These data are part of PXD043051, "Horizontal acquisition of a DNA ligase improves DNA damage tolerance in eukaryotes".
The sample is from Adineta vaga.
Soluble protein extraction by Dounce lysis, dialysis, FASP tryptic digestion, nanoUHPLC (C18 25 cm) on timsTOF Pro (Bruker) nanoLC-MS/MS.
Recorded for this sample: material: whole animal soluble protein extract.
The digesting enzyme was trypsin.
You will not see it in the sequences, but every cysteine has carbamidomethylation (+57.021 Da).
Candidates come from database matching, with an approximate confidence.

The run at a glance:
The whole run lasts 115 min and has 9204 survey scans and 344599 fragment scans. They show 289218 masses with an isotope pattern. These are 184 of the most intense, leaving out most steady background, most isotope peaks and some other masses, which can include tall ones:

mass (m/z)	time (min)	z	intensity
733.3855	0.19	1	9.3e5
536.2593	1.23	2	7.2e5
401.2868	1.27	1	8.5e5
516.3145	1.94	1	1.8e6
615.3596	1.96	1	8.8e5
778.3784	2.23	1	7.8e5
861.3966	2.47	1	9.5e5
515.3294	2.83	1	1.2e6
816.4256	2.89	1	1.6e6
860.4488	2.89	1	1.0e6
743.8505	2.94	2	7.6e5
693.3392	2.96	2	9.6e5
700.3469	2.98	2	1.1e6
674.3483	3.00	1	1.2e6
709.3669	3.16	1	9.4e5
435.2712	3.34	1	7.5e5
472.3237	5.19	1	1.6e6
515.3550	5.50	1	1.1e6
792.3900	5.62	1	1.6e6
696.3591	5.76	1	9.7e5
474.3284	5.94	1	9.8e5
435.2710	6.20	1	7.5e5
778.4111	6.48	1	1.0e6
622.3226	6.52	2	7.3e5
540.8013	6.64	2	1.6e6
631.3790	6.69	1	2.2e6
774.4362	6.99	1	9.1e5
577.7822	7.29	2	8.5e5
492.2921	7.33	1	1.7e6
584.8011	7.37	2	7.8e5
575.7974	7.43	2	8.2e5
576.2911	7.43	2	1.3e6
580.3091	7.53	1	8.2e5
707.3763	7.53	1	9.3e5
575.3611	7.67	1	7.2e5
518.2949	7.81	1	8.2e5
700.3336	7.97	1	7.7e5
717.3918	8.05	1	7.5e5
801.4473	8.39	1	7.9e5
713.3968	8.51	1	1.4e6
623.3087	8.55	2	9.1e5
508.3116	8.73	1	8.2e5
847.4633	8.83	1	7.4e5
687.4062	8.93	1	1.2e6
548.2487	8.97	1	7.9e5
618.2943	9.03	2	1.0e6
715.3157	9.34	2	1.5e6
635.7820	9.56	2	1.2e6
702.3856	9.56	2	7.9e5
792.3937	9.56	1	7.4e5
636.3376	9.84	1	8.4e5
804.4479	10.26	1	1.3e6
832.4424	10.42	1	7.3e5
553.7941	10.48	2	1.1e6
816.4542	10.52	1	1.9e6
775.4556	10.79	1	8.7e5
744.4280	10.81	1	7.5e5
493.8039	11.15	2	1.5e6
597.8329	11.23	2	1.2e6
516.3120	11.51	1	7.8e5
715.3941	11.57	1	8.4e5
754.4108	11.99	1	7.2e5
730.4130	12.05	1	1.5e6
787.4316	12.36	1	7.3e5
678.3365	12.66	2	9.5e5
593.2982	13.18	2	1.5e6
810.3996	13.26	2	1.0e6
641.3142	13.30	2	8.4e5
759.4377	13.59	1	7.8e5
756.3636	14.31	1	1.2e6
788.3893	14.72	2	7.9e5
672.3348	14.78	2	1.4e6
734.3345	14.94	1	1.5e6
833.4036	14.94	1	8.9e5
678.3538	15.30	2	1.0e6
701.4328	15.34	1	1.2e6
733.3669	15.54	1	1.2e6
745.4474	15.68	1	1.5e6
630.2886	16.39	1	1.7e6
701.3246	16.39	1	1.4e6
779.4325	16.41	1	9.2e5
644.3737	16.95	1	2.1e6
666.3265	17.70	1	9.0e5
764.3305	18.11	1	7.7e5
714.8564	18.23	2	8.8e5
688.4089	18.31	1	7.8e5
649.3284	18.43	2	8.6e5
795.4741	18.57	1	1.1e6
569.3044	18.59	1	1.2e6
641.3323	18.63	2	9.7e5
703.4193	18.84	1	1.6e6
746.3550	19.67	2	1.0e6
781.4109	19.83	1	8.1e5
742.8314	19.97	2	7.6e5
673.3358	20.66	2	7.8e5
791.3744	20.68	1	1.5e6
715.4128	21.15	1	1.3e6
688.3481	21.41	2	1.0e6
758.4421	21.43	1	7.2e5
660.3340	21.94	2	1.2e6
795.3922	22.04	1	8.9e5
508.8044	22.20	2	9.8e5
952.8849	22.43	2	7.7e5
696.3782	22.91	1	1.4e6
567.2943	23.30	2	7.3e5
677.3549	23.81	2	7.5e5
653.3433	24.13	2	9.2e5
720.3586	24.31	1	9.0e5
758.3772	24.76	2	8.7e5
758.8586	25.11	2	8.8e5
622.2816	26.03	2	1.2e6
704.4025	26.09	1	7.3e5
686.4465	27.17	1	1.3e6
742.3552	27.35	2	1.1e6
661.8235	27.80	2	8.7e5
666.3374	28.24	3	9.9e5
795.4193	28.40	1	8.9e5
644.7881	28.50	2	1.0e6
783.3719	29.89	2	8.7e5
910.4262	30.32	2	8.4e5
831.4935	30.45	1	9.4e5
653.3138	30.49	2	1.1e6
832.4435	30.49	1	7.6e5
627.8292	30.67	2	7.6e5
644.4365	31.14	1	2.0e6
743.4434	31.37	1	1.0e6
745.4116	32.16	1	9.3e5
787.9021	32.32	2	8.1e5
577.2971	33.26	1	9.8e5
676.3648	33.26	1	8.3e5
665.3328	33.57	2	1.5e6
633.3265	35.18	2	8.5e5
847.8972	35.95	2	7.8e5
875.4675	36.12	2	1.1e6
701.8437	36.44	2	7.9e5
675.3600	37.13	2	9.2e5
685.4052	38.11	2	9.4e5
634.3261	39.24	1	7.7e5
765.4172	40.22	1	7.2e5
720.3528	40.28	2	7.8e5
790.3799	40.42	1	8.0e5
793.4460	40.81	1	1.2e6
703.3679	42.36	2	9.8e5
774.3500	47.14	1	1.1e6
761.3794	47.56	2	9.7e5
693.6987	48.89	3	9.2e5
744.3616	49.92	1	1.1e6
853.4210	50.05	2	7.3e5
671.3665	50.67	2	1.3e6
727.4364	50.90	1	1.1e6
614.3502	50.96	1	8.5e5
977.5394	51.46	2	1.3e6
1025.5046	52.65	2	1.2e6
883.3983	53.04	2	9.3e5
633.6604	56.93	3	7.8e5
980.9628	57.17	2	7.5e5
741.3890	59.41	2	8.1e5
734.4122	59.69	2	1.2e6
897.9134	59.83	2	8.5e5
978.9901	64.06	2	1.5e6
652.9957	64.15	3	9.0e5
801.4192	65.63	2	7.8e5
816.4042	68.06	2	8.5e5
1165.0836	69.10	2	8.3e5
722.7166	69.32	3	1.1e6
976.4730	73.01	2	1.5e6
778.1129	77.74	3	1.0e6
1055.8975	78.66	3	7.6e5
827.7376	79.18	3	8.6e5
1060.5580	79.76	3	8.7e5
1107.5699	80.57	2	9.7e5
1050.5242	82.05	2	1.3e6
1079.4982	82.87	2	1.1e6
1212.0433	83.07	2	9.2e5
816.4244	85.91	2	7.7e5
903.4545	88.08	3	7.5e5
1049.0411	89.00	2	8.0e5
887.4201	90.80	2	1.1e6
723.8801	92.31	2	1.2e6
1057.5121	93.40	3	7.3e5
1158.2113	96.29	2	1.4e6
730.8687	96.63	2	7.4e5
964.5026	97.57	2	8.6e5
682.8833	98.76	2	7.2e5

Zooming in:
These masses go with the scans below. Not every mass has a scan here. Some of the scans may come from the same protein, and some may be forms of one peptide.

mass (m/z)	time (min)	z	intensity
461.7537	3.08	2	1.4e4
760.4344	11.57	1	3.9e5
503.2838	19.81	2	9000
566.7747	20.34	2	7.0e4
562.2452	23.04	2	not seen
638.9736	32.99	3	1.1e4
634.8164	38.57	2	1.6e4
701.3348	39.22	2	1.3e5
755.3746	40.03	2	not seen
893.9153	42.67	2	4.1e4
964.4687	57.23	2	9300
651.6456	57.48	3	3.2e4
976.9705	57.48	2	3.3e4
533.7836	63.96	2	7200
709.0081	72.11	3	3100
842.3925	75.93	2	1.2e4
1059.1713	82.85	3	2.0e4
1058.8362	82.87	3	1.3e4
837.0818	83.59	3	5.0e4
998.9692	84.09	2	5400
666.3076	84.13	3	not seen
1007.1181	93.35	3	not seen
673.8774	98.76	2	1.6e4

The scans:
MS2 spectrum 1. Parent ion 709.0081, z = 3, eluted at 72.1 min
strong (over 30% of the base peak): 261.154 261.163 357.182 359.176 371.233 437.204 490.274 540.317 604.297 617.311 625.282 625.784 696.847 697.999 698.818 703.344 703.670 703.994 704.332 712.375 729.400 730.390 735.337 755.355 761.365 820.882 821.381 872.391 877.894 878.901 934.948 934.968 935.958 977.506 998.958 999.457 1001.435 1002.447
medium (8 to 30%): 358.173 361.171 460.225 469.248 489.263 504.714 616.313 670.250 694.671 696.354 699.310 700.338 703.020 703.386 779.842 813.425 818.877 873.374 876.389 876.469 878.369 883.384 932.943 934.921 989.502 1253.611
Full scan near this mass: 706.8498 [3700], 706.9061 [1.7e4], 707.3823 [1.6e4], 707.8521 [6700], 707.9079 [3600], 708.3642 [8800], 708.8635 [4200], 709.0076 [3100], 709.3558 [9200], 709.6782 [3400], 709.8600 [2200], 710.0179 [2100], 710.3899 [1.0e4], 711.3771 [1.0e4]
Peptide: KELNMIFTFEHMDLDGGK
Confidence: 0.99
Other candidates: nothing close
Annotated peaks:
261.154: y_3
489.263: y_5
604.297: y_6
735.337: y_7
872.391: y_8
1001.435: y_9
625.282: y_11^2+
698.818: y_12^2+
755.355: y_13^2+
820.882: y_14^2+
877.894: y_15^2+
998.958: y_17^2+
371.233: b_3
616.313: b_5
729.400: b_6
876.469: b_7
977.506: b_8
1253.611: b_10
761.365: b_12^2+
818.877: b_13^2+
932.943: b_15^2+
358.173: y_4-18
712.375: b_6-17
703.344: precursor-17^3+
359.176: int. LNM
821.381: y_14^2+ isotope
999.457: y_17^2+ isotope

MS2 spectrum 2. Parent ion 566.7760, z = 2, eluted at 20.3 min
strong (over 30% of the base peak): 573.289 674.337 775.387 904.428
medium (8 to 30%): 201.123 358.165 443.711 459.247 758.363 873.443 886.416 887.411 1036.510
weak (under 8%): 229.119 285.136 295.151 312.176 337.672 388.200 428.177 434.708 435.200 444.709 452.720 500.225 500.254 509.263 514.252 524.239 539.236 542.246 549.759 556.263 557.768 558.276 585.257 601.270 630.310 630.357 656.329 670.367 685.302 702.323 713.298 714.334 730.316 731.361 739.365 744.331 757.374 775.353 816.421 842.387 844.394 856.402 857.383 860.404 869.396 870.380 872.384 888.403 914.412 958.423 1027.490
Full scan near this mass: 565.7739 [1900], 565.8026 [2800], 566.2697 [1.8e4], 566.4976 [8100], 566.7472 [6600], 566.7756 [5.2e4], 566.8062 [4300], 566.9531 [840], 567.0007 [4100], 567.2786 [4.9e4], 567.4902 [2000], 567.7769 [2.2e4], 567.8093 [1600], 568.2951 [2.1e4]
Peptide: DIETTNFHR
Confidence: 0.99
Other candidates: nothing close
Annotated peaks:
312.176: y_2
459.247: y_3
573.289: y_4
674.337: y_5
337.672: y_5^2+
775.387: y_6
388.200: y_6^2+
904.428: y_7
452.720: y_7^2+
509.263: y_8^2+
229.119: b_2
358.165: b_3
958.423: b_8
295.151: y_2-17
556.263: y_4-17
656.329: y_5-18
757.374: y_6-18
758.363: y_6-17
886.416: y_7-18
887.411: y_7-17
443.711: y_7-18^2+
500.254: y_8-18^2+
542.246: b_5-18
201.123: a_2
557.768: precursor-18^2+
285.136: int. FH
500.225: int. TNFH

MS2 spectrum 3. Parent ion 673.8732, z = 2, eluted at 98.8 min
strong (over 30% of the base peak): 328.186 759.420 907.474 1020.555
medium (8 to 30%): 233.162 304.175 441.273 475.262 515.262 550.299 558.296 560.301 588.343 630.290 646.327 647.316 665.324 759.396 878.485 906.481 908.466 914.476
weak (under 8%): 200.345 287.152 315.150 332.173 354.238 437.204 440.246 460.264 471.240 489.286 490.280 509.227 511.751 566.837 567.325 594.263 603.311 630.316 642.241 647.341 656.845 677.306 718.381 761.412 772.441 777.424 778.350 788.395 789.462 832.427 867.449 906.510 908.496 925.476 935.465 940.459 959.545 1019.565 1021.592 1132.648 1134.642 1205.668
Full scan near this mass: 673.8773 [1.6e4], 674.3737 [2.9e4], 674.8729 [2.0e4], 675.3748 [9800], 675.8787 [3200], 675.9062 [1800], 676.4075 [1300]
Peptide: VDIIFIGGSPGSGK
Confidence: 0.75
Other candidates: nothing close
Annotated peaks:
646.327: y_8
759.396: y_9
906.481: y_10
1019.565: y_11
1132.648: y_12
566.837: y_12^2+
328.186: b_3
441.273: b_4
588.343: b_5
315.150: y_8-17^2+

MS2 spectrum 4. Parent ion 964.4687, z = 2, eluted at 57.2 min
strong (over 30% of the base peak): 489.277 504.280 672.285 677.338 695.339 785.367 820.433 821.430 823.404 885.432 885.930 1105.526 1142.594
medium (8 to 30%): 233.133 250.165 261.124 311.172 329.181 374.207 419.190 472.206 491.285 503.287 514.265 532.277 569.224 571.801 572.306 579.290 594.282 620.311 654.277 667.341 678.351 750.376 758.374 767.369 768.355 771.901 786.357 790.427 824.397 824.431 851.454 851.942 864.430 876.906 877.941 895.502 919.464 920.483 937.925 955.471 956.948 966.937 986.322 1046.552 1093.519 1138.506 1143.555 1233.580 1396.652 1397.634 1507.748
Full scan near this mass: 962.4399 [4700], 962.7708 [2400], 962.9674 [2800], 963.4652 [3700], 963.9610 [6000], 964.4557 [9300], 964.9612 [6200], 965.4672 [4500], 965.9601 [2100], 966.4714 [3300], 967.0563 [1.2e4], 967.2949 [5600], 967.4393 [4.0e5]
Peptide: GTPYIYQGEEIGMTNVR
Confidence: 0.99
Other candidates: nothing close
Annotated peaks:
489.277: y_4
620.311: y_5
677.338: y_6
790.427: y_7
919.464: y_8
1105.526: y_10
1233.580: y_11
1396.652: y_12
885.432: y_15^2+
419.190: b_4
532.277: b_5
695.339: b_6
823.404: b_7
1138.506: b_10
876.906: y_15-17^2+
514.265: b_5-18
504.280: a_5
667.341: a_6
955.471: precursor-18^2+
374.207: int. PYI
885.930: y_15^2+ isotope

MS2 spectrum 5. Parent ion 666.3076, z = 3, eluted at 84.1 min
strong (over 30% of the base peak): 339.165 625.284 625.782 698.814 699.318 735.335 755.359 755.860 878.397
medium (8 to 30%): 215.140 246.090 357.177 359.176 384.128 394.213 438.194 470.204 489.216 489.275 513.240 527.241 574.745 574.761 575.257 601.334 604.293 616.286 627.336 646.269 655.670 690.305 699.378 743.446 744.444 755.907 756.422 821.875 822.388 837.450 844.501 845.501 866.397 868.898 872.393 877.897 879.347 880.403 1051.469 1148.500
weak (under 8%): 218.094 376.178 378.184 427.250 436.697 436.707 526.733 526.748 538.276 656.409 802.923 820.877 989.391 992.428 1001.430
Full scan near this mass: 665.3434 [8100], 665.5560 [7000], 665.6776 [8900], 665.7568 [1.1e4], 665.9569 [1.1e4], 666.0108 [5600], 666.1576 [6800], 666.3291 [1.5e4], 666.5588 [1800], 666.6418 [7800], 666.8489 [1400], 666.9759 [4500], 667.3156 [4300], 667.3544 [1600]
Against scan 1, the neutral mass is about 128.10 Da lighter. Shared peaks include that scan's y_7, y_8, y_9, y_11^2+, y_12^2+, y_13^2+, y_14^2+ and y_15^2+. Shifted by that mass, divided by the ion's charge: that scan's b_15^2+ to 868.898 (b_14^2+ here).
Peptide: ELNMIFTFEHMDLDGGK
Confidence: 0.99
Other candidates: nothing close
Annotated peaks:
376.178: y_4
489.275: y_5
604.293: y_6
735.335: y_7
872.393: y_8
436.697: y_8^2+
1001.430: y_9
1148.500: y_10
574.761: y_10^2+
625.284: y_11^2+
698.814: y_12^2+
755.359: y_13^2+
820.877: y_14^2+
877.897: y_15^2+
357.177: b_3
868.898: b_14^2+
616.286: y_11-18^2+
690.305: y_12-17^2+
339.165: b_3-18
470.204: b_4-18
215.140: a_2
359.176: int. LNM
625.782: y_11^2+ isotope
699.318: y_12^2+ isotope
755.860: y_13^2+ isotope

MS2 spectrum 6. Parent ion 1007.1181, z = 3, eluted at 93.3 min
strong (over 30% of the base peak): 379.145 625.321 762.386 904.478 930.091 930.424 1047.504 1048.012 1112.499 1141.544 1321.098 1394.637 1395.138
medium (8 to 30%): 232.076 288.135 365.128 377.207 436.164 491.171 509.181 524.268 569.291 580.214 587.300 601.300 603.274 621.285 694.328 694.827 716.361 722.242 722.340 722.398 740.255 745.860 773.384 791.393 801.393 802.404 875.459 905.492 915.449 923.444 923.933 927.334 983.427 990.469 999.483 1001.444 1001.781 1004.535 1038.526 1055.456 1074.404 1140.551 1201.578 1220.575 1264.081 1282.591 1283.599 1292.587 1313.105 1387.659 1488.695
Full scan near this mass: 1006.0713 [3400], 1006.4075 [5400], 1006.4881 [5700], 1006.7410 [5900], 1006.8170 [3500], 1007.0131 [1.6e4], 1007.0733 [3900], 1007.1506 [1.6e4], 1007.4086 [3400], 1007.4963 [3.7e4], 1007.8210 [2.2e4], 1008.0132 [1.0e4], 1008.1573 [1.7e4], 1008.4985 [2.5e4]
Peptide: ACFGGSCWTYDILTGEYYLHTFTEK
Confidence: 0.50
Other candidates: ACFGGSCWTYDIITGEYYLHTFTEK (prob. 0.50)
The I/L forms fit the peaks equally well.
Annotated peaks (top candidate):
377.207: y_3
524.268: y_4
625.321: y_5
762.386: y_6
875.459: y_7
1038.526: y_8
1201.578: y_9
601.300: y_9^2+
1387.659: y_11
694.328: y_11^2+
1488.695: y_12
801.393: y_13^2+
915.449: y_15^2+
1047.504: y_17^2+
1140.551: y_18^2+
1220.575: y_19^2+
1264.081: y_20^2+
1292.587: y_21^2+
1321.098: y_22^2+
1394.637: y_23^2+
930.091: y_23^3+
232.076: b_2
379.145: b_3
436.164: b_4
580.214: b_6
740.255: b_7
1283.599: y_21-18^2+
722.242: b_7-18
1001.444: precursor-17^3+
288.135: int. WT
365.128: int. CFG
491.171: int. GSCW
694.827: y_11^2+ isotope
930.424: y_23^3+ isotope
1001.781: precursor-17^3+ isotope
1048.012: y_17^2+ isotope
1395.138: y_23^2+ isotope

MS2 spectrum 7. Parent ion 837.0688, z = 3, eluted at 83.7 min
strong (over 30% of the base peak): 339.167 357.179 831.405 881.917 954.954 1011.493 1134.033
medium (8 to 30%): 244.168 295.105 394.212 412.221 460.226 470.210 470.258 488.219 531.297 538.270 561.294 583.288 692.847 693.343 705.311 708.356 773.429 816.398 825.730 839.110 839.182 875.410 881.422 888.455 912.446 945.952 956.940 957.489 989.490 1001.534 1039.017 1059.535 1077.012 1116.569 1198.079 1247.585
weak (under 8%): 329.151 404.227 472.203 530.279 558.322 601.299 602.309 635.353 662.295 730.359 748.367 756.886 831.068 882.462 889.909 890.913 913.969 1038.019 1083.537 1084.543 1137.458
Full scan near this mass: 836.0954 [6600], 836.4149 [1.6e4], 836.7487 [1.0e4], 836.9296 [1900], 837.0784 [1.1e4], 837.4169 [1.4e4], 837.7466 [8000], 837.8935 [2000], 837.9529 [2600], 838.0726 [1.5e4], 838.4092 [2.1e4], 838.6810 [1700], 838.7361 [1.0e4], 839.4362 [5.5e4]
Relative to scan 5, this peptide measures about 512.28 Da heavier. Recurring here: that scan's b_3. Shifted by that mass, divided by the ion's charge: scan 5's y_4 to 888.455 (y_8 here), y_6 to 1116.569 (y_10 here), y_8^2+ to 692.847 (y_12^2+ here), y_11^2+ to 881.422 (y_15^2+ here), y_12^2+ to 954.954 (y_16^2+ here).
Peptide: ELNMIFTFEHMDLDGGKWTPK
Confidence: 0.99
Other candidates: nothing close
Annotated peaks:
244.168: y_2
531.297: y_4
773.429: y_7
888.455: y_8
1001.534: y_9
1116.569: y_10
1247.585: y_11
692.847: y_12^2+
881.422: y_15^2+
954.954: y_16^2+
1011.493: y_17^2+
1077.012: y_18^2+
1134.033: y_19^2+
357.179: b_3
488.219: b_4
601.299: b_5
748.367: b_6
945.952: y_16-18^2+
339.167: b_3-18
470.210: b_4-18
583.288: b_5-18
730.359: b_6-18
460.226: a_4
831.068: precursor-18^3+
831.405: precursor-17^3+
693.343: y_12^2+ isotope
881.917: y_15^2+ isotope

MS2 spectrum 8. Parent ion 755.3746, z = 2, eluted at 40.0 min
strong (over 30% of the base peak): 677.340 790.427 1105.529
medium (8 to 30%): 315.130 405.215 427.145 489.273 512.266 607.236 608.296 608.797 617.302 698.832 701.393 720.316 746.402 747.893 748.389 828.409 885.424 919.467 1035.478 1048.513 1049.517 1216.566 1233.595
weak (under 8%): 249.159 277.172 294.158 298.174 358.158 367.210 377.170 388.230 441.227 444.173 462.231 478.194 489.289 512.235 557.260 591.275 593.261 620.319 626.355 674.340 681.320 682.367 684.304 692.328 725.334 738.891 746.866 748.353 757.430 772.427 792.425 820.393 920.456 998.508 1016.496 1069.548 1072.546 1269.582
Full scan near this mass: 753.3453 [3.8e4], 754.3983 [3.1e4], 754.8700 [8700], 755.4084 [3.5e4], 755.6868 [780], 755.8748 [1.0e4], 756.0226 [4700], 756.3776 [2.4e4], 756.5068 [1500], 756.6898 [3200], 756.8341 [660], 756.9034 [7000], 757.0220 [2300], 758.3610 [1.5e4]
Against scan 4, the neutral mass is about 418.19 Da lighter. The peaks in common include scan 4's y_4, y_5, y_6, y_7, y_8, y_10 and y_11. Moved by the same mass: scan 4's b_7 to 405.215 (b_3 here), b_10 to 720.316 (b_6 here).
Peptide: IYQGEEIGMTNVR
Confidence: 0.99
Other candidates: nothing close
Annotated peaks:
388.230: y_3
489.273: y_4
620.319: y_5
677.340: y_6
790.427: y_7
919.467: y_8
1048.513: y_9
1105.529: y_10
1233.595: y_11
617.302: y_11^2+
698.832: y_12^2+
405.215: b_3
462.231: b_4
591.275: b_5
720.316: b_6
772.427: y_7-18
1216.566: y_11-17
608.296: y_11-18^2+
249.159: a_2
692.328: a_6
746.866: precursor-17^2+
315.130: int. QGE
444.173: int. QGEE
478.194: int. YQGE
608.797: y_11-18^2+ isotope
1049.517: y_9 isotope

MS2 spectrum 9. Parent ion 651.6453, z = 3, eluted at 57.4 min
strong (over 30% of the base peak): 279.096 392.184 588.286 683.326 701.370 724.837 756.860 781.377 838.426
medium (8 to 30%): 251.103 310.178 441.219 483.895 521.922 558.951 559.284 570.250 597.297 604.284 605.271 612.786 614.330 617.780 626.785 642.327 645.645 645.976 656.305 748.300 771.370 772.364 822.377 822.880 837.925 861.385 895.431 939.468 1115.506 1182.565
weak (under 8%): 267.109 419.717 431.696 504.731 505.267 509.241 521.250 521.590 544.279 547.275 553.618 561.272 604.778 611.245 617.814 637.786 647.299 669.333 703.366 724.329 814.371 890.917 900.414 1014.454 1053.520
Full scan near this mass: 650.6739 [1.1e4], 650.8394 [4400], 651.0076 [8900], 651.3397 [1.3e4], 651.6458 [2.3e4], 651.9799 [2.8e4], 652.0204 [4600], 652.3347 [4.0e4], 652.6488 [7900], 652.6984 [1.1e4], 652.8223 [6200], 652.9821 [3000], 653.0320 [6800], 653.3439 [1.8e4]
Peptide: YDILHEENTHIFMYK
Confidence: 0.99
Other candidates: nothing close
Annotated peaks:
310.178: y_2
441.219: y_3
588.286: y_4
701.370: y_5
838.426: y_6
419.717: y_6^2+
939.468: y_7
1053.520: y_8
1182.565: y_9
656.305: y_10^2+
724.837: y_11^2+
781.377: y_12^2+
837.925: y_13^2+
558.951: y_13^3+
895.431: y_14^2+
279.096: b_2
392.184: b_3
505.267: b_4
642.327: b_5
771.370: b_6
900.414: b_7
1014.454: b_8
1115.506: b_9
626.785: b_10^2+
683.326: b_11^2+
756.860: b_12^2+
822.377: b_13^2+
647.299: y_10-18^2+
772.364: y_12-18^2+
617.780: b_10-18^2+
251.103: a_2
614.330: a_5
645.645: precursor-18^3+
645.976: precursor-17^3+
267.109: int. HE
509.241: int. LHEE
559.284: y_13^3+ isotope

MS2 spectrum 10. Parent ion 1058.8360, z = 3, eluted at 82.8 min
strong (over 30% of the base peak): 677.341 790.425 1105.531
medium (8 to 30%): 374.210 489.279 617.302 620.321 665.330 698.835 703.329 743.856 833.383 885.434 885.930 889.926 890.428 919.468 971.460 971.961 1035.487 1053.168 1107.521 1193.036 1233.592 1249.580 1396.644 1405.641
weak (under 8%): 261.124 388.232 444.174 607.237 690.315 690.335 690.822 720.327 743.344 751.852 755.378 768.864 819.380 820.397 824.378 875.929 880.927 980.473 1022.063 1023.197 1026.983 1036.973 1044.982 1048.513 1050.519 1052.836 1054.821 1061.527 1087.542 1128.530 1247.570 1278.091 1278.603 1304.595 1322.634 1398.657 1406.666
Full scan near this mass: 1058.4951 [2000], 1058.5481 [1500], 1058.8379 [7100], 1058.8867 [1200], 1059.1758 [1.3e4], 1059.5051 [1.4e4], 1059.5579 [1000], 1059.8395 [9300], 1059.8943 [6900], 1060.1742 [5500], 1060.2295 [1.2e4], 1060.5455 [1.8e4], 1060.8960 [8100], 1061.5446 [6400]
Against scan 4, the neutral mass is about 1246.56 Da heavier. The peaks in common include that scan's y_5, y_6, y_7, y_8, y_10, y_11, y_12 and y_15^2+.
Peptide: MLATCLHFLCGTPYIYQGEEIGMTNVR
Confidence: 0.99
Other candidates: nothing close
Annotated peaks:
388.232: y_3
489.279: y_4
620.321: y_5
677.341: y_6
790.425: y_7
919.468: y_8
1048.513: y_9
1105.531: y_10
1233.592: y_11
617.302: y_11^2+
1396.644: y_12
698.835: y_12^2+
755.378: y_13^2+
885.434: y_15^2+
690.335: b_6
1087.542: b_9
1247.570: b_10
1304.595: b_11
1405.641: b_12
703.329: b_12^2+
751.852: b_13^2+
833.383: b_14^2+
889.926: b_15^2+
971.460: b_16^2+
1035.487: b_17^2+
1128.530: b_19^2+
1193.036: b_20^2+
1249.580: b_21^2+
1278.091: b_22^2+
690.315: y_12-17^2+
824.378: b_14-18^2+
880.927: b_15-18^2+
1026.983: b_17-17^2+
1052.836: precursor-18^3+
1053.168: precursor-17^3+
261.124: int. PY
374.210: int. PYI
444.174: int. QGEE
665.330: int. PYIYQ
885.930: y_15^2+ isotope
890.428: b_15^2+ isotope
1278.603: b_22^2+ isotope

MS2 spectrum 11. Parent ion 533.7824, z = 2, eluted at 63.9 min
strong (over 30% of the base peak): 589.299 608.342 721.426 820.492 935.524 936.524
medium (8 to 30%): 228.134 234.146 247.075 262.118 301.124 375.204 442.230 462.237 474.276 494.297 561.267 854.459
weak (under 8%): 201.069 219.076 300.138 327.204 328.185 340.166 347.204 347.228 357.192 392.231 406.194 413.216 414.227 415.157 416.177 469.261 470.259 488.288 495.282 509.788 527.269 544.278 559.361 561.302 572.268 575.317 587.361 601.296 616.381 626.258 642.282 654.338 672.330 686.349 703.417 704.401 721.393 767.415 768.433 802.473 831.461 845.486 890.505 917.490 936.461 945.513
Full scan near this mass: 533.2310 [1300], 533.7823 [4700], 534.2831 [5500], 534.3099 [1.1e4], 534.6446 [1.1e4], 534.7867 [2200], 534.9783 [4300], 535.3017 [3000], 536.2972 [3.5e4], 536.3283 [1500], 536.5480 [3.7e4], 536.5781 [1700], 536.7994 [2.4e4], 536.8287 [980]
Peptide: MDVINFISK
Confidence: 0.99
Other candidates: nothing close
Annotated peaks:
234.146: y_2
347.228: y_3
494.297: y_4
608.342: y_5
721.426: y_6
820.492: y_7
935.524: y_8
247.075: b_2
703.417: y_6-18
704.401: y_6-17
802.473: y_7-18
219.076: a_2
228.134: int. IN
262.118: int. NF
327.204: int. VIN
328.185: int. DVI
375.204: int. INF
442.230: int. DVIN
462.237: int. NFIS
474.276: int. VINF
488.288: int. INFI

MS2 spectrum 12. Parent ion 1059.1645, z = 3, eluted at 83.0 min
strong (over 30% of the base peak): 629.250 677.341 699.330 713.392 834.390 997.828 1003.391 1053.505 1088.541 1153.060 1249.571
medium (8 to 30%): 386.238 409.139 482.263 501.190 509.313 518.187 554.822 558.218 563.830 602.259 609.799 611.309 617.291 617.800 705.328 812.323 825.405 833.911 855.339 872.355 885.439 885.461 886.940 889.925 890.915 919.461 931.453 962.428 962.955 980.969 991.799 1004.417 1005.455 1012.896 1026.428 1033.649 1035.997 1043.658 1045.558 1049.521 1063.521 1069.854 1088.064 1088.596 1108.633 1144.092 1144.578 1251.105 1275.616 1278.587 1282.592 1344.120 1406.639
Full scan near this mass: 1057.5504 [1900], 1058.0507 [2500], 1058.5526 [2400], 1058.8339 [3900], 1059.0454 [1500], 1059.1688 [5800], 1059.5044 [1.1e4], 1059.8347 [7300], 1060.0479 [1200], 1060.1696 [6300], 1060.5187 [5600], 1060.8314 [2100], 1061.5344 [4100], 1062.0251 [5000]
Peptide: no confident match

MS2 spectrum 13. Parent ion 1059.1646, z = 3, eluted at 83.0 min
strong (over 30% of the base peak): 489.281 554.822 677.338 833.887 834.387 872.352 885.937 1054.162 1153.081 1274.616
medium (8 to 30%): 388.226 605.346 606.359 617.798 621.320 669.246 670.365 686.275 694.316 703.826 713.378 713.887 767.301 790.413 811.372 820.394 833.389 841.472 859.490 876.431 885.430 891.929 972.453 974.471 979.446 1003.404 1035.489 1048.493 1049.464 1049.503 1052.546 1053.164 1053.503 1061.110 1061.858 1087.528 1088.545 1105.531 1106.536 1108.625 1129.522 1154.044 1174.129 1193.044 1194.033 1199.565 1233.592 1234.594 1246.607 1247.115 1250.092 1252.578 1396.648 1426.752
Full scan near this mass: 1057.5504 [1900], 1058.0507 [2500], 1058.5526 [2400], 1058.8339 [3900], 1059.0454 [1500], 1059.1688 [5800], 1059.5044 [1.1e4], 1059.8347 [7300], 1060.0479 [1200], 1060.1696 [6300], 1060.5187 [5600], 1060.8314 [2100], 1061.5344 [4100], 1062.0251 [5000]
Peptide: MLATCLHFLCGTPYIYQGEEIGMTNVR as its M+1 isotope
Confidence: 0.70
Other candidates: nothing close
Annotated peaks:
388.226: y_3
489.281: y_4
677.338: y_6
790.413: y_7
1048.493: y_9
1105.531: y_10
1233.592: y_11
1396.648: y_12
885.430: y_15^2+
974.471: b_8
1087.528: b_9
833.389: b_14^2+
1035.489: b_17^2+
1193.044: b_20^2+
876.431: y_15-18^2+
1234.594: y_21-17^2+
694.316: b_12-18^2+
1053.164: precursor-17^3+
833.887: b_14^2+ isotope
834.387: b_14^2+ 2nd isotope
885.937: y_15^2+ isotope
1049.503: y_9 isotope
1053.503: precursor-17^3+ isotope
1106.536: y_10 isotope

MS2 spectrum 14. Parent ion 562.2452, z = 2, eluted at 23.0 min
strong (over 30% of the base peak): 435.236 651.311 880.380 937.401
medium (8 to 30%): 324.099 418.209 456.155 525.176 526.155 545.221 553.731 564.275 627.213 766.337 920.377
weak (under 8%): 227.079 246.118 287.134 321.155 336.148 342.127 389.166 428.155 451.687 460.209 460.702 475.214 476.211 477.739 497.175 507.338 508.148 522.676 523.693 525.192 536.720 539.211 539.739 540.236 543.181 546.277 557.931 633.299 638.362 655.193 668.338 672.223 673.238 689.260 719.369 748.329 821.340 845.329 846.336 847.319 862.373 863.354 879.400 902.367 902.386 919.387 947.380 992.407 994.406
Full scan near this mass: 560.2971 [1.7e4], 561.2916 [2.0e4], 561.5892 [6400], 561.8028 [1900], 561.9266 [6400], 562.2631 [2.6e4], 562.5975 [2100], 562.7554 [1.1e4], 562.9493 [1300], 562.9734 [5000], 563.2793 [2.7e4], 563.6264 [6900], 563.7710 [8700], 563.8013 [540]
Peptide: WGNDSEPYR
Confidence: 0.99
Other candidates: nothing close
Annotated peaks:
435.236: y_3
564.275: y_4
651.311: y_5
766.337: y_6
880.380: y_7
937.401: y_8
689.260: b_6
321.155: y_2-17
418.209: y_3-17
633.299: y_5-18
748.329: y_6-18
862.373: y_7-18
863.354: y_7-17
919.387: y_8-18
920.377: y_8-17
456.155: b_4-17
543.181: b_5-17
672.223: b_6-17
553.731: precursor-17^2+

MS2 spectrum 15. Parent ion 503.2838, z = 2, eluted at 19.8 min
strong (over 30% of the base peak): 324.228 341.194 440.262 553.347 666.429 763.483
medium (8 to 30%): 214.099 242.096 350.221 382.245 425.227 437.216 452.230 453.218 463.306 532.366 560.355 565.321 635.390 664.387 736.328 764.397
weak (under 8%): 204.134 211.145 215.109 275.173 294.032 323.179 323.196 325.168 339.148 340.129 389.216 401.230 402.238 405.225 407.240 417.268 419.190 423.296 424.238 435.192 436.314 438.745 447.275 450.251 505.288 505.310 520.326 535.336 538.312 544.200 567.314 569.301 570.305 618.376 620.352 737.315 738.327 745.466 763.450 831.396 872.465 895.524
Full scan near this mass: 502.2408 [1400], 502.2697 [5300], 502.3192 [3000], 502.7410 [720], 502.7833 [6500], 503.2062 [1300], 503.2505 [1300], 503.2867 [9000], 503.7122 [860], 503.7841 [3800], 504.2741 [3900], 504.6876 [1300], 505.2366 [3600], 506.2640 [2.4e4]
Peptide: [Gln->pyro-Glu]-QMPIIVHGK
Confidence: 0.99
Other candidates: nothing close
Annotated peaks:
204.134: y_2
341.194: y_3
440.262: y_4
553.347: y_5
666.429: y_6
763.483: y_7
382.245: y_7^2+
340.129: b_3
453.218: b_4
211.145: int. PI
324.228: int. PII
350.221: int. IVH
407.240: int. IVHG
423.296: int. PIIV
463.306: int. IIVH
560.355: int. PIIVH

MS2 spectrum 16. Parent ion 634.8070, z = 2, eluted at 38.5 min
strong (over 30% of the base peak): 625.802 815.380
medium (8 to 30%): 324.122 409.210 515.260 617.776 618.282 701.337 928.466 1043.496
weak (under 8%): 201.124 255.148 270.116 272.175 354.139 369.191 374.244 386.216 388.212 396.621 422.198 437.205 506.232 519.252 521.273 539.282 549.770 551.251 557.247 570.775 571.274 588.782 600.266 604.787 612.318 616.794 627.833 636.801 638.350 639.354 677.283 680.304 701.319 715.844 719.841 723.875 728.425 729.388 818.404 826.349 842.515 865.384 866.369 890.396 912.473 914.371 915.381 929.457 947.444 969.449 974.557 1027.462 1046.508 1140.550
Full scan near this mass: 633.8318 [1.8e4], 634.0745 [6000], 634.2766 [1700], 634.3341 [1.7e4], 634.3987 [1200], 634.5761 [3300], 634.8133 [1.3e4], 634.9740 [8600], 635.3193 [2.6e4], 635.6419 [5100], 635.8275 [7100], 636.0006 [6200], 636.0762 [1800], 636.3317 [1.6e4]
Peptide: QPDLNWENPR
Confidence: 0.99
Other candidates: nothing close
Annotated peaks:
272.175: y_2
386.216: y_3
515.260: y_4
701.337: y_5
815.380: y_6
928.466: y_7
1043.496: y_8
1140.550: y_9
570.775: y_9^2+
255.148: y_2-17
369.191: y_3-17
324.122: b_3-17
437.205: b_4-17
551.251: b_5-17
865.384: b_7-18
866.369: b_7-17
625.802: precursor-18^2+

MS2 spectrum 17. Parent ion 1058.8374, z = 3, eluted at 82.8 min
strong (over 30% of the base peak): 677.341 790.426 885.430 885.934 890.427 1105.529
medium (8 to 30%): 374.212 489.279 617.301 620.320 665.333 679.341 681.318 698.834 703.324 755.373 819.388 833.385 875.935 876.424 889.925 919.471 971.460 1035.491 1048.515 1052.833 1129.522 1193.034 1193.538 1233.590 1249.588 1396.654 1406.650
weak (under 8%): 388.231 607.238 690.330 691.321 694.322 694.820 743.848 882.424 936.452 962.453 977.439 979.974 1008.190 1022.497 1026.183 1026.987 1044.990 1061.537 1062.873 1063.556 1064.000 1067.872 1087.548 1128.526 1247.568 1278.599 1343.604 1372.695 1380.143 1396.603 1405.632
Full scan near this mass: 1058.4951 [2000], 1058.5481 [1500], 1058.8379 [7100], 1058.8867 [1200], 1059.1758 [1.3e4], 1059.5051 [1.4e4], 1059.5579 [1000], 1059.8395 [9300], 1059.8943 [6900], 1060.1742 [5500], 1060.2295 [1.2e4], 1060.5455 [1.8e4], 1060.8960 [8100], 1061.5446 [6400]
Same precursor as scan 10 and at about the same time. Shared peaks include that scan's y_9, y_10, y_11, y_11^2+, y_12, y_12^2+, y_13^2+ and y_15^2+.
Peptide: MLATCLHFLCGTPYIYQGEEIGMTNVR
Confidence: 0.99
Other candidates: nothing close
Annotated peaks:
388.231: y_3
489.279: y_4
620.320: y_5
677.341: y_6
790.426: y_7
919.471: y_8
1048.515: y_9
1105.529: y_10
1233.590: y_11
617.301: y_11^2+
1396.654: y_12
698.834: y_12^2+
755.373: y_13^2+
885.430: y_15^2+
690.330: b_6
1087.548: b_9
1247.568: b_10
1405.632: b_12
703.324: b_12^2+
833.385: b_14^2+
889.925: b_15^2+
971.460: b_16^2+
1035.491: b_17^2+
1064.000: b_18^2+
1128.526: b_19^2+
1193.034: b_20^2+
1249.588: b_21^2+
1343.604: b_23^2+
876.424: y_15-18^2+
694.322: b_12-18^2+
962.453: b_16-18^2+
1026.987: b_17-17^2+
1052.833: precursor-18^3+
665.333: int. PYIYQ
694.820: b_12-18^2+ isotope
885.934: y_15^2+ isotope
890.427: b_15^2+ isotope
1193.538: b_20^2+ isotope

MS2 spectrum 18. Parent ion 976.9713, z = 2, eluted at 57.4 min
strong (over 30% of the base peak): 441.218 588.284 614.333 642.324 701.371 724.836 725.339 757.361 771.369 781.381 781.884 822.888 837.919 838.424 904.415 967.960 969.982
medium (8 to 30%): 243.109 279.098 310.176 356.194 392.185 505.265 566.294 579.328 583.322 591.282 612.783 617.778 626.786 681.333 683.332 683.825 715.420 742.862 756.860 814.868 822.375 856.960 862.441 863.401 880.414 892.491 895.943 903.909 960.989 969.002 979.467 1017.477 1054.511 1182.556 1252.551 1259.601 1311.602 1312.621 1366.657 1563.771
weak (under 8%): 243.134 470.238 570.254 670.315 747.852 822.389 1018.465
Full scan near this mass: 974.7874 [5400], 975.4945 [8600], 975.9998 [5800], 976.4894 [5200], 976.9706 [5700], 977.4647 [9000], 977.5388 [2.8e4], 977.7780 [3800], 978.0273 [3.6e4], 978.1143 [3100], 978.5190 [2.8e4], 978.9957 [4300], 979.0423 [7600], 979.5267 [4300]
Same neutral mass as scan 9, in a different charge state and at about the same time. Recurring here: that scan's y_3, y_4, y_5, y_6, y_9, y_11^2+, y_12^2+ and y_13^2+.
Peptide: YDILHEENTHIFMYK
Confidence: 0.99
Other candidates: nothing close
Annotated peaks:
310.176: y_2
441.218: y_3
588.284: y_4
701.371: y_5
838.424: y_6
470.238: y_7^2+
1182.556: y_9
1311.602: y_10
724.836: y_11^2+
781.381: y_12^2+
837.919: y_13^2+
279.098: b_2
392.185: b_3
505.265: b_4
642.324: b_5
771.369: b_6
1252.551: b_10
626.786: b_10^2+
683.332: b_11^2+
756.860: b_12^2+
822.375: b_13^2+
903.909: b_14^2+
617.778: b_10-18^2+
747.852: b_12-18^2+
614.333: a_5
967.960: precursor-18^2+
725.339: y_11^2+ isotope
757.361: b_12^2+ isotope
781.884: y_12^2+ isotope
904.415: b_14^2+ isotope

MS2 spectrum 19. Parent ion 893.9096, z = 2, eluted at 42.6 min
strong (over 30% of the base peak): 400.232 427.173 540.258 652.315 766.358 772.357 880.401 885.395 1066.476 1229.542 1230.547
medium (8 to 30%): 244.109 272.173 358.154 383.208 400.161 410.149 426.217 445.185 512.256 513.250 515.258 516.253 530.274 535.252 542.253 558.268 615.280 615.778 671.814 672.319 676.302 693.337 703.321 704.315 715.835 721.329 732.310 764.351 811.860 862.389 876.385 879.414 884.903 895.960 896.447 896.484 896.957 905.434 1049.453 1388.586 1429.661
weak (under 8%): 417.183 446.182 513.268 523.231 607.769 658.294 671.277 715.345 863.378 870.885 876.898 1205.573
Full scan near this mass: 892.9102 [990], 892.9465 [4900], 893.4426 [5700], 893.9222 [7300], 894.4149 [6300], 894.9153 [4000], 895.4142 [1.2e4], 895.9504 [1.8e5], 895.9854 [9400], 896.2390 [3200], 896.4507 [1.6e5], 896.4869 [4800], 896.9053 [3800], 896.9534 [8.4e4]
Peptide: GWNSLYWNNHDQPR
Confidence: 0.99
Other candidates: nothing close
Annotated peaks:
272.173: y_2
400.232: y_3
515.258: y_4
652.315: y_5
766.358: y_6
880.401: y_7
1066.476: y_8
1229.542: y_9
615.280: y_9^2+
671.814: y_10^2+
1429.661: y_11
715.345: y_11^2+
772.357: y_12^2+
244.109: b_2
358.154: b_3
445.185: b_4
558.268: b_5
721.329: b_6
383.208: y_3-17
862.389: y_7-18
863.378: y_7-17
1049.453: y_8-17
427.173: b_4-18
540.258: b_5-18
703.321: b_6-18
704.315: b_6-17
530.274: a_5
693.337: a_6
884.903: precursor-18^2+
885.395: precursor-17^2+
615.778: y_9^2+ isotope
672.319: y_10^2+ isotope
1230.547: y_9 isotope

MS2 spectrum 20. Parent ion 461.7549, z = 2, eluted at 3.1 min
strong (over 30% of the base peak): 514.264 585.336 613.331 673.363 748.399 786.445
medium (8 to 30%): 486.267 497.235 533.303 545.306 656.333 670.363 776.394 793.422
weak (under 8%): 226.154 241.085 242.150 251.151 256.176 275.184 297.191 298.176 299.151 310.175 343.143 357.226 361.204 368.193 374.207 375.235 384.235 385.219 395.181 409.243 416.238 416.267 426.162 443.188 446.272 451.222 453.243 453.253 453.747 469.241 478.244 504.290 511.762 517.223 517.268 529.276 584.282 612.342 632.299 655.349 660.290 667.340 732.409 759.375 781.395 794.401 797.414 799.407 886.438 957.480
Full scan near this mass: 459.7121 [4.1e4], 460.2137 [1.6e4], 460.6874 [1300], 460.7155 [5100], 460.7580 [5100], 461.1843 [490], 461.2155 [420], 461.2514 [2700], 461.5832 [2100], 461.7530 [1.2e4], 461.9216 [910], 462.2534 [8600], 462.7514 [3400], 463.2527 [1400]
Peptide: VREEVYK
Confidence: 0.45
Other candidates: nothing close
Annotated peaks:
310.175: y_2
409.243: y_3
667.340: y_5
256.176: b_2
385.219: b_3
514.264: b_4
613.331: b_5
776.394: b_6
368.193: b_3-17
497.235: b_4-17
759.375: b_6-17
357.226: a_3
486.267: a_4
585.336: a_5
748.399: a_6
453.243: precursor-17^2+

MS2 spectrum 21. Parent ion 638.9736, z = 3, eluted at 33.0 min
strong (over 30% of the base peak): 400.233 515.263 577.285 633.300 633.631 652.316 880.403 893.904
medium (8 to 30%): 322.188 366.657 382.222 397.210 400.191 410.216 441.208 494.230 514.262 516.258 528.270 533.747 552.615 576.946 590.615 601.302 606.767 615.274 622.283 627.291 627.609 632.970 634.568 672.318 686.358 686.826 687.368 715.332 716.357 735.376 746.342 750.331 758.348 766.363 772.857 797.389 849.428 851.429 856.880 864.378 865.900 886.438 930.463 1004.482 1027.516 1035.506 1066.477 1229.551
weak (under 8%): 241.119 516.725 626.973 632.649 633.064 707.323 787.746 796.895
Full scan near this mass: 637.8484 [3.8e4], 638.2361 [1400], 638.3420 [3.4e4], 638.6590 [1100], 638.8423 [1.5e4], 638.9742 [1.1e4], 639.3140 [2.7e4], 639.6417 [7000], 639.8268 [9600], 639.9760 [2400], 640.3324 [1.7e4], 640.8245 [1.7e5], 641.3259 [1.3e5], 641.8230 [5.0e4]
Relative to scan 19, this peptide measures about 128.09 Da heavier. Shared peaks include that scan's y_4, y_5, y_6, y_7, y_8, y_9, y_9^2+ and y_11^2+. Shifted by that mass: that scan's b_5 to 686.358 (b_6 here), b_6 to 849.428 (b_7 here).
Peptide: KGWNSLYWNNHDQPR
Confidence: 0.99
Other candidates: nothing close
Annotated peaks:
400.233: y_3
515.263: y_4
652.316: y_5
766.363: y_6
880.403: y_7
1066.477: y_8
533.747: y_8^2+
1229.551: y_9
615.274: y_9^2+
715.332: y_11^2+
893.904: y_14^2+
686.358: b_6
849.428: b_7
1035.506: b_8
758.348: b_12^2+
382.222: y_3-18
606.767: y_9-17^2+
856.880: y_13-17^2+
632.970: precursor-18^3+
633.300: precursor-17^3+
633.631: precursor-17^3+ isotope

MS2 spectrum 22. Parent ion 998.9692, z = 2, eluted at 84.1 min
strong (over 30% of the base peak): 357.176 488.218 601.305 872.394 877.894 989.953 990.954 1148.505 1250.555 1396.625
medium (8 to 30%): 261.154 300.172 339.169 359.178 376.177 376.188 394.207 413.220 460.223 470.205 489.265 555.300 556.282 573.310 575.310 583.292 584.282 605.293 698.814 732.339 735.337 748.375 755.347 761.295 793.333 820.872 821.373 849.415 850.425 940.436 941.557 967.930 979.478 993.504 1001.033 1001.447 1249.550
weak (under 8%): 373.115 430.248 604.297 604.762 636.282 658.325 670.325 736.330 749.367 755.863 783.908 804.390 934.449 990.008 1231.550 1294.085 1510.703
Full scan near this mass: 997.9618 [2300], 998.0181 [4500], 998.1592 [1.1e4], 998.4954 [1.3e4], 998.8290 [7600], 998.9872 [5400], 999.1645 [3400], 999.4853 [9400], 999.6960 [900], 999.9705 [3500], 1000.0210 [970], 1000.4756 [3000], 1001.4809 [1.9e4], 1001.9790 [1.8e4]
The same neutral mass as scan 5, at another charge and at about the same time. Shared peaks include that scan's y_7, y_8, y_9, y_10, y_12^2+, y_13^2+, y_14^2+ and y_15^2+.
Peptide: ELNMIFTFEHMDLDGGK
Confidence: 0.99
Other candidates: nothing close
Annotated peaks:
261.154: y_3
376.188: y_4
489.265: y_5
604.297: y_6
735.337: y_7
872.394: y_8
1001.447: y_9
1148.505: y_10
1249.550: y_11
1396.625: y_12
698.814: y_12^2+
755.347: y_13^2+
820.872: y_14^2+
877.894: y_15^2+
934.449: y_16^2+
357.176: b_3
488.218: b_4
601.305: b_5
748.375: b_6
849.415: b_7
1231.550: y_11-18
339.169: b_3-18
470.205: b_4-18
583.292: b_5-18
584.282: b_5-17
979.478: b_8-17
460.223: a_4
573.310: a_5
989.953: precursor-18^2+
359.178: int. LNM
821.373: y_14^2+ isotope

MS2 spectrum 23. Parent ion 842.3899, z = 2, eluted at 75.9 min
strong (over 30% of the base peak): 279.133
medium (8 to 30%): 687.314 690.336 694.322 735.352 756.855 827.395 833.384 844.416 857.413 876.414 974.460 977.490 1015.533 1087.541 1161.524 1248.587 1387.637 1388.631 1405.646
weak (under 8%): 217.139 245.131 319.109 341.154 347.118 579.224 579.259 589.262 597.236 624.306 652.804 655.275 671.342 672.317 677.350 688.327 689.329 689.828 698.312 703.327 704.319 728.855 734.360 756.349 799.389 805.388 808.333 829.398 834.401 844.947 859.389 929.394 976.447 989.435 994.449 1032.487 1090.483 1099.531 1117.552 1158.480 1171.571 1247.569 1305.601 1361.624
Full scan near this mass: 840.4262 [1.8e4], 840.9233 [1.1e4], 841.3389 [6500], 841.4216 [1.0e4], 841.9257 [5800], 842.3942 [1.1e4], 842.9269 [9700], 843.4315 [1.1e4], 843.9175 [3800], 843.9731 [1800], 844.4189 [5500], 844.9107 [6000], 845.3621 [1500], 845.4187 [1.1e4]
Compared with scan 10, the neutral mass is about 1490.72 Da lighter. Recurring here: scan 10's b_6, b_9, b_10, b_12 and b_12^2+.
Peptide: MLATCLHFLCGTPY
Confidence: 0.99
Other candidates: nothing close
Annotated peaks:
279.133: y_2
597.236: y_5
994.449: y_8
245.131: b_2
690.336: b_6
827.395: b_7
974.460: b_8
1087.541: b_9
1247.569: b_10
652.804: b_11^2+
1405.646: b_12
703.327: b_12^2+
579.224: y_5-18
976.447: y_8-18
672.317: b_6-18
1387.637: b_12-18
694.322: b_12-18^2+
217.139: a_2
833.384: precursor-18^2+
319.109: int. CGT
1388.631: b_12-18 isotope

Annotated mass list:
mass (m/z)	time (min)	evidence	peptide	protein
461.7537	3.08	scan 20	VREEVYK (only a guess)	Glycosyl hydrolase family 13 catalytic domain-containing protein (A0A813QER8), if the peptide is right
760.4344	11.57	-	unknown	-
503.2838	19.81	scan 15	[Gln->pyro-Glu]-QMPIIVHGK	Glycosyl hydrolase family 13 catalytic domain-containing protein (A0A813QER8)
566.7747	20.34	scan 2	DIETTNFHR	Glycosyl hydrolase family 13 catalytic domain-containing protein (A0A813QER8)
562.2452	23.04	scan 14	WGNDSEPYR	Glycosyl hydrolase family 13 catalytic domain-containing protein (A0A813QER8)
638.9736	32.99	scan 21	KGWNSLYWNNHDQPR	Glycosyl hydrolase family 13 catalytic domain-containing protein (A0A813QER8)
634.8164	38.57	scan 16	QPDLNWENPR	Glycosyl hydrolase family 13 catalytic domain-containing protein (A0A813QER8)
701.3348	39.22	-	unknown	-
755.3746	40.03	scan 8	IYQGEEIGMTNVR	Glycosyl hydrolase family 13 catalytic domain-containing protein (A0A813QER8)
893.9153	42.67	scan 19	GWNSLYWNNHDQPR	Glycosyl hydrolase family 13 catalytic domain-containing protein (A0A813QER8)
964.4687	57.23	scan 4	GTPYIYQGEEIGMTNVR	Glycosyl hydrolase family 13 catalytic domain-containing protein (A0A813QER8)
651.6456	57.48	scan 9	YDILHEENTHIFMYK	Glycosyl hydrolase family 13 catalytic domain-containing protein (A0A813QER8)
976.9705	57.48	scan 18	YDILHEENTHIFMYK	Glycosyl hydrolase family 13 catalytic domain-containing protein (A0A813QER8)
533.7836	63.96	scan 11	MDVINFISK	Glycosyl hydrolase family 13 catalytic domain-containing protein (A0A813QER8)
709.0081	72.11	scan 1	KELNMIFTFEHMDLDGGK	Glycosyl hydrolase family 13 catalytic domain-containing protein (A0A813QER8)
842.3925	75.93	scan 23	MLATCLHFLCGTPY	Glycosyl hydrolase family 13 catalytic domain-containing protein (A0A813QER8)
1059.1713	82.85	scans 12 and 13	MLATCLHFLCGTPYIYQGEEIGMTNVR as its M+1 isotope (uncertain)	Glycosyl hydrolase family 13 catalytic domain-containing protein (A0A813QER8), if the peptide is right
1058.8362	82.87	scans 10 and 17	MLATCLHFLCGTPYIYQGEEIGMTNVR	Glycosyl hydrolase family 13 catalytic domain-containing protein (A0A813QER8)
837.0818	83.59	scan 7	ELNMIFTFEHMDLDGGKWTPK	Glycosyl hydrolase family 13 catalytic domain-containing protein (A0A813QER8)
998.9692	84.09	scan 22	ELNMIFTFEHMDLDGGK	Glycosyl hydrolase family 13 catalytic domain-containing protein (A0A813QER8)
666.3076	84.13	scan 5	ELNMIFTFEHMDLDGGK	Glycosyl hydrolase family 13 catalytic domain-containing protein (A0A813QER8)
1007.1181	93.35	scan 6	ACFGGSCWTYDILTGEYYLHTFTEK (I or L uncertain)	Glycosyl hydrolase family 13 catalytic domain-containing protein (A0A813QER8)
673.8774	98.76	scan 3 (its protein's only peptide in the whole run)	VDIIFIGGSPGSGK (uncertain)	Nucleotide kinase (A0A815XC45), if the peptide is right (rests on one peptide)

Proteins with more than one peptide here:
- Scans 1, 2, 4, 5, 6, 7, 8, 9, 10, 11, 14, 15, 16, 17, 18, 19, 21, 22 and 23: 16 peptides of Glycosyl hydrolase family 13 catalytic domain-containing protein (EDS130_LOCUS3052, A0A813QER8, Adineta ricciae). These scans cover residues 175-209, 231-239, 307-328, 349-363, 368-376, 382-408, 417-425 and 509-532 of its 596 residues. Scans 13 and 20 may belong here too.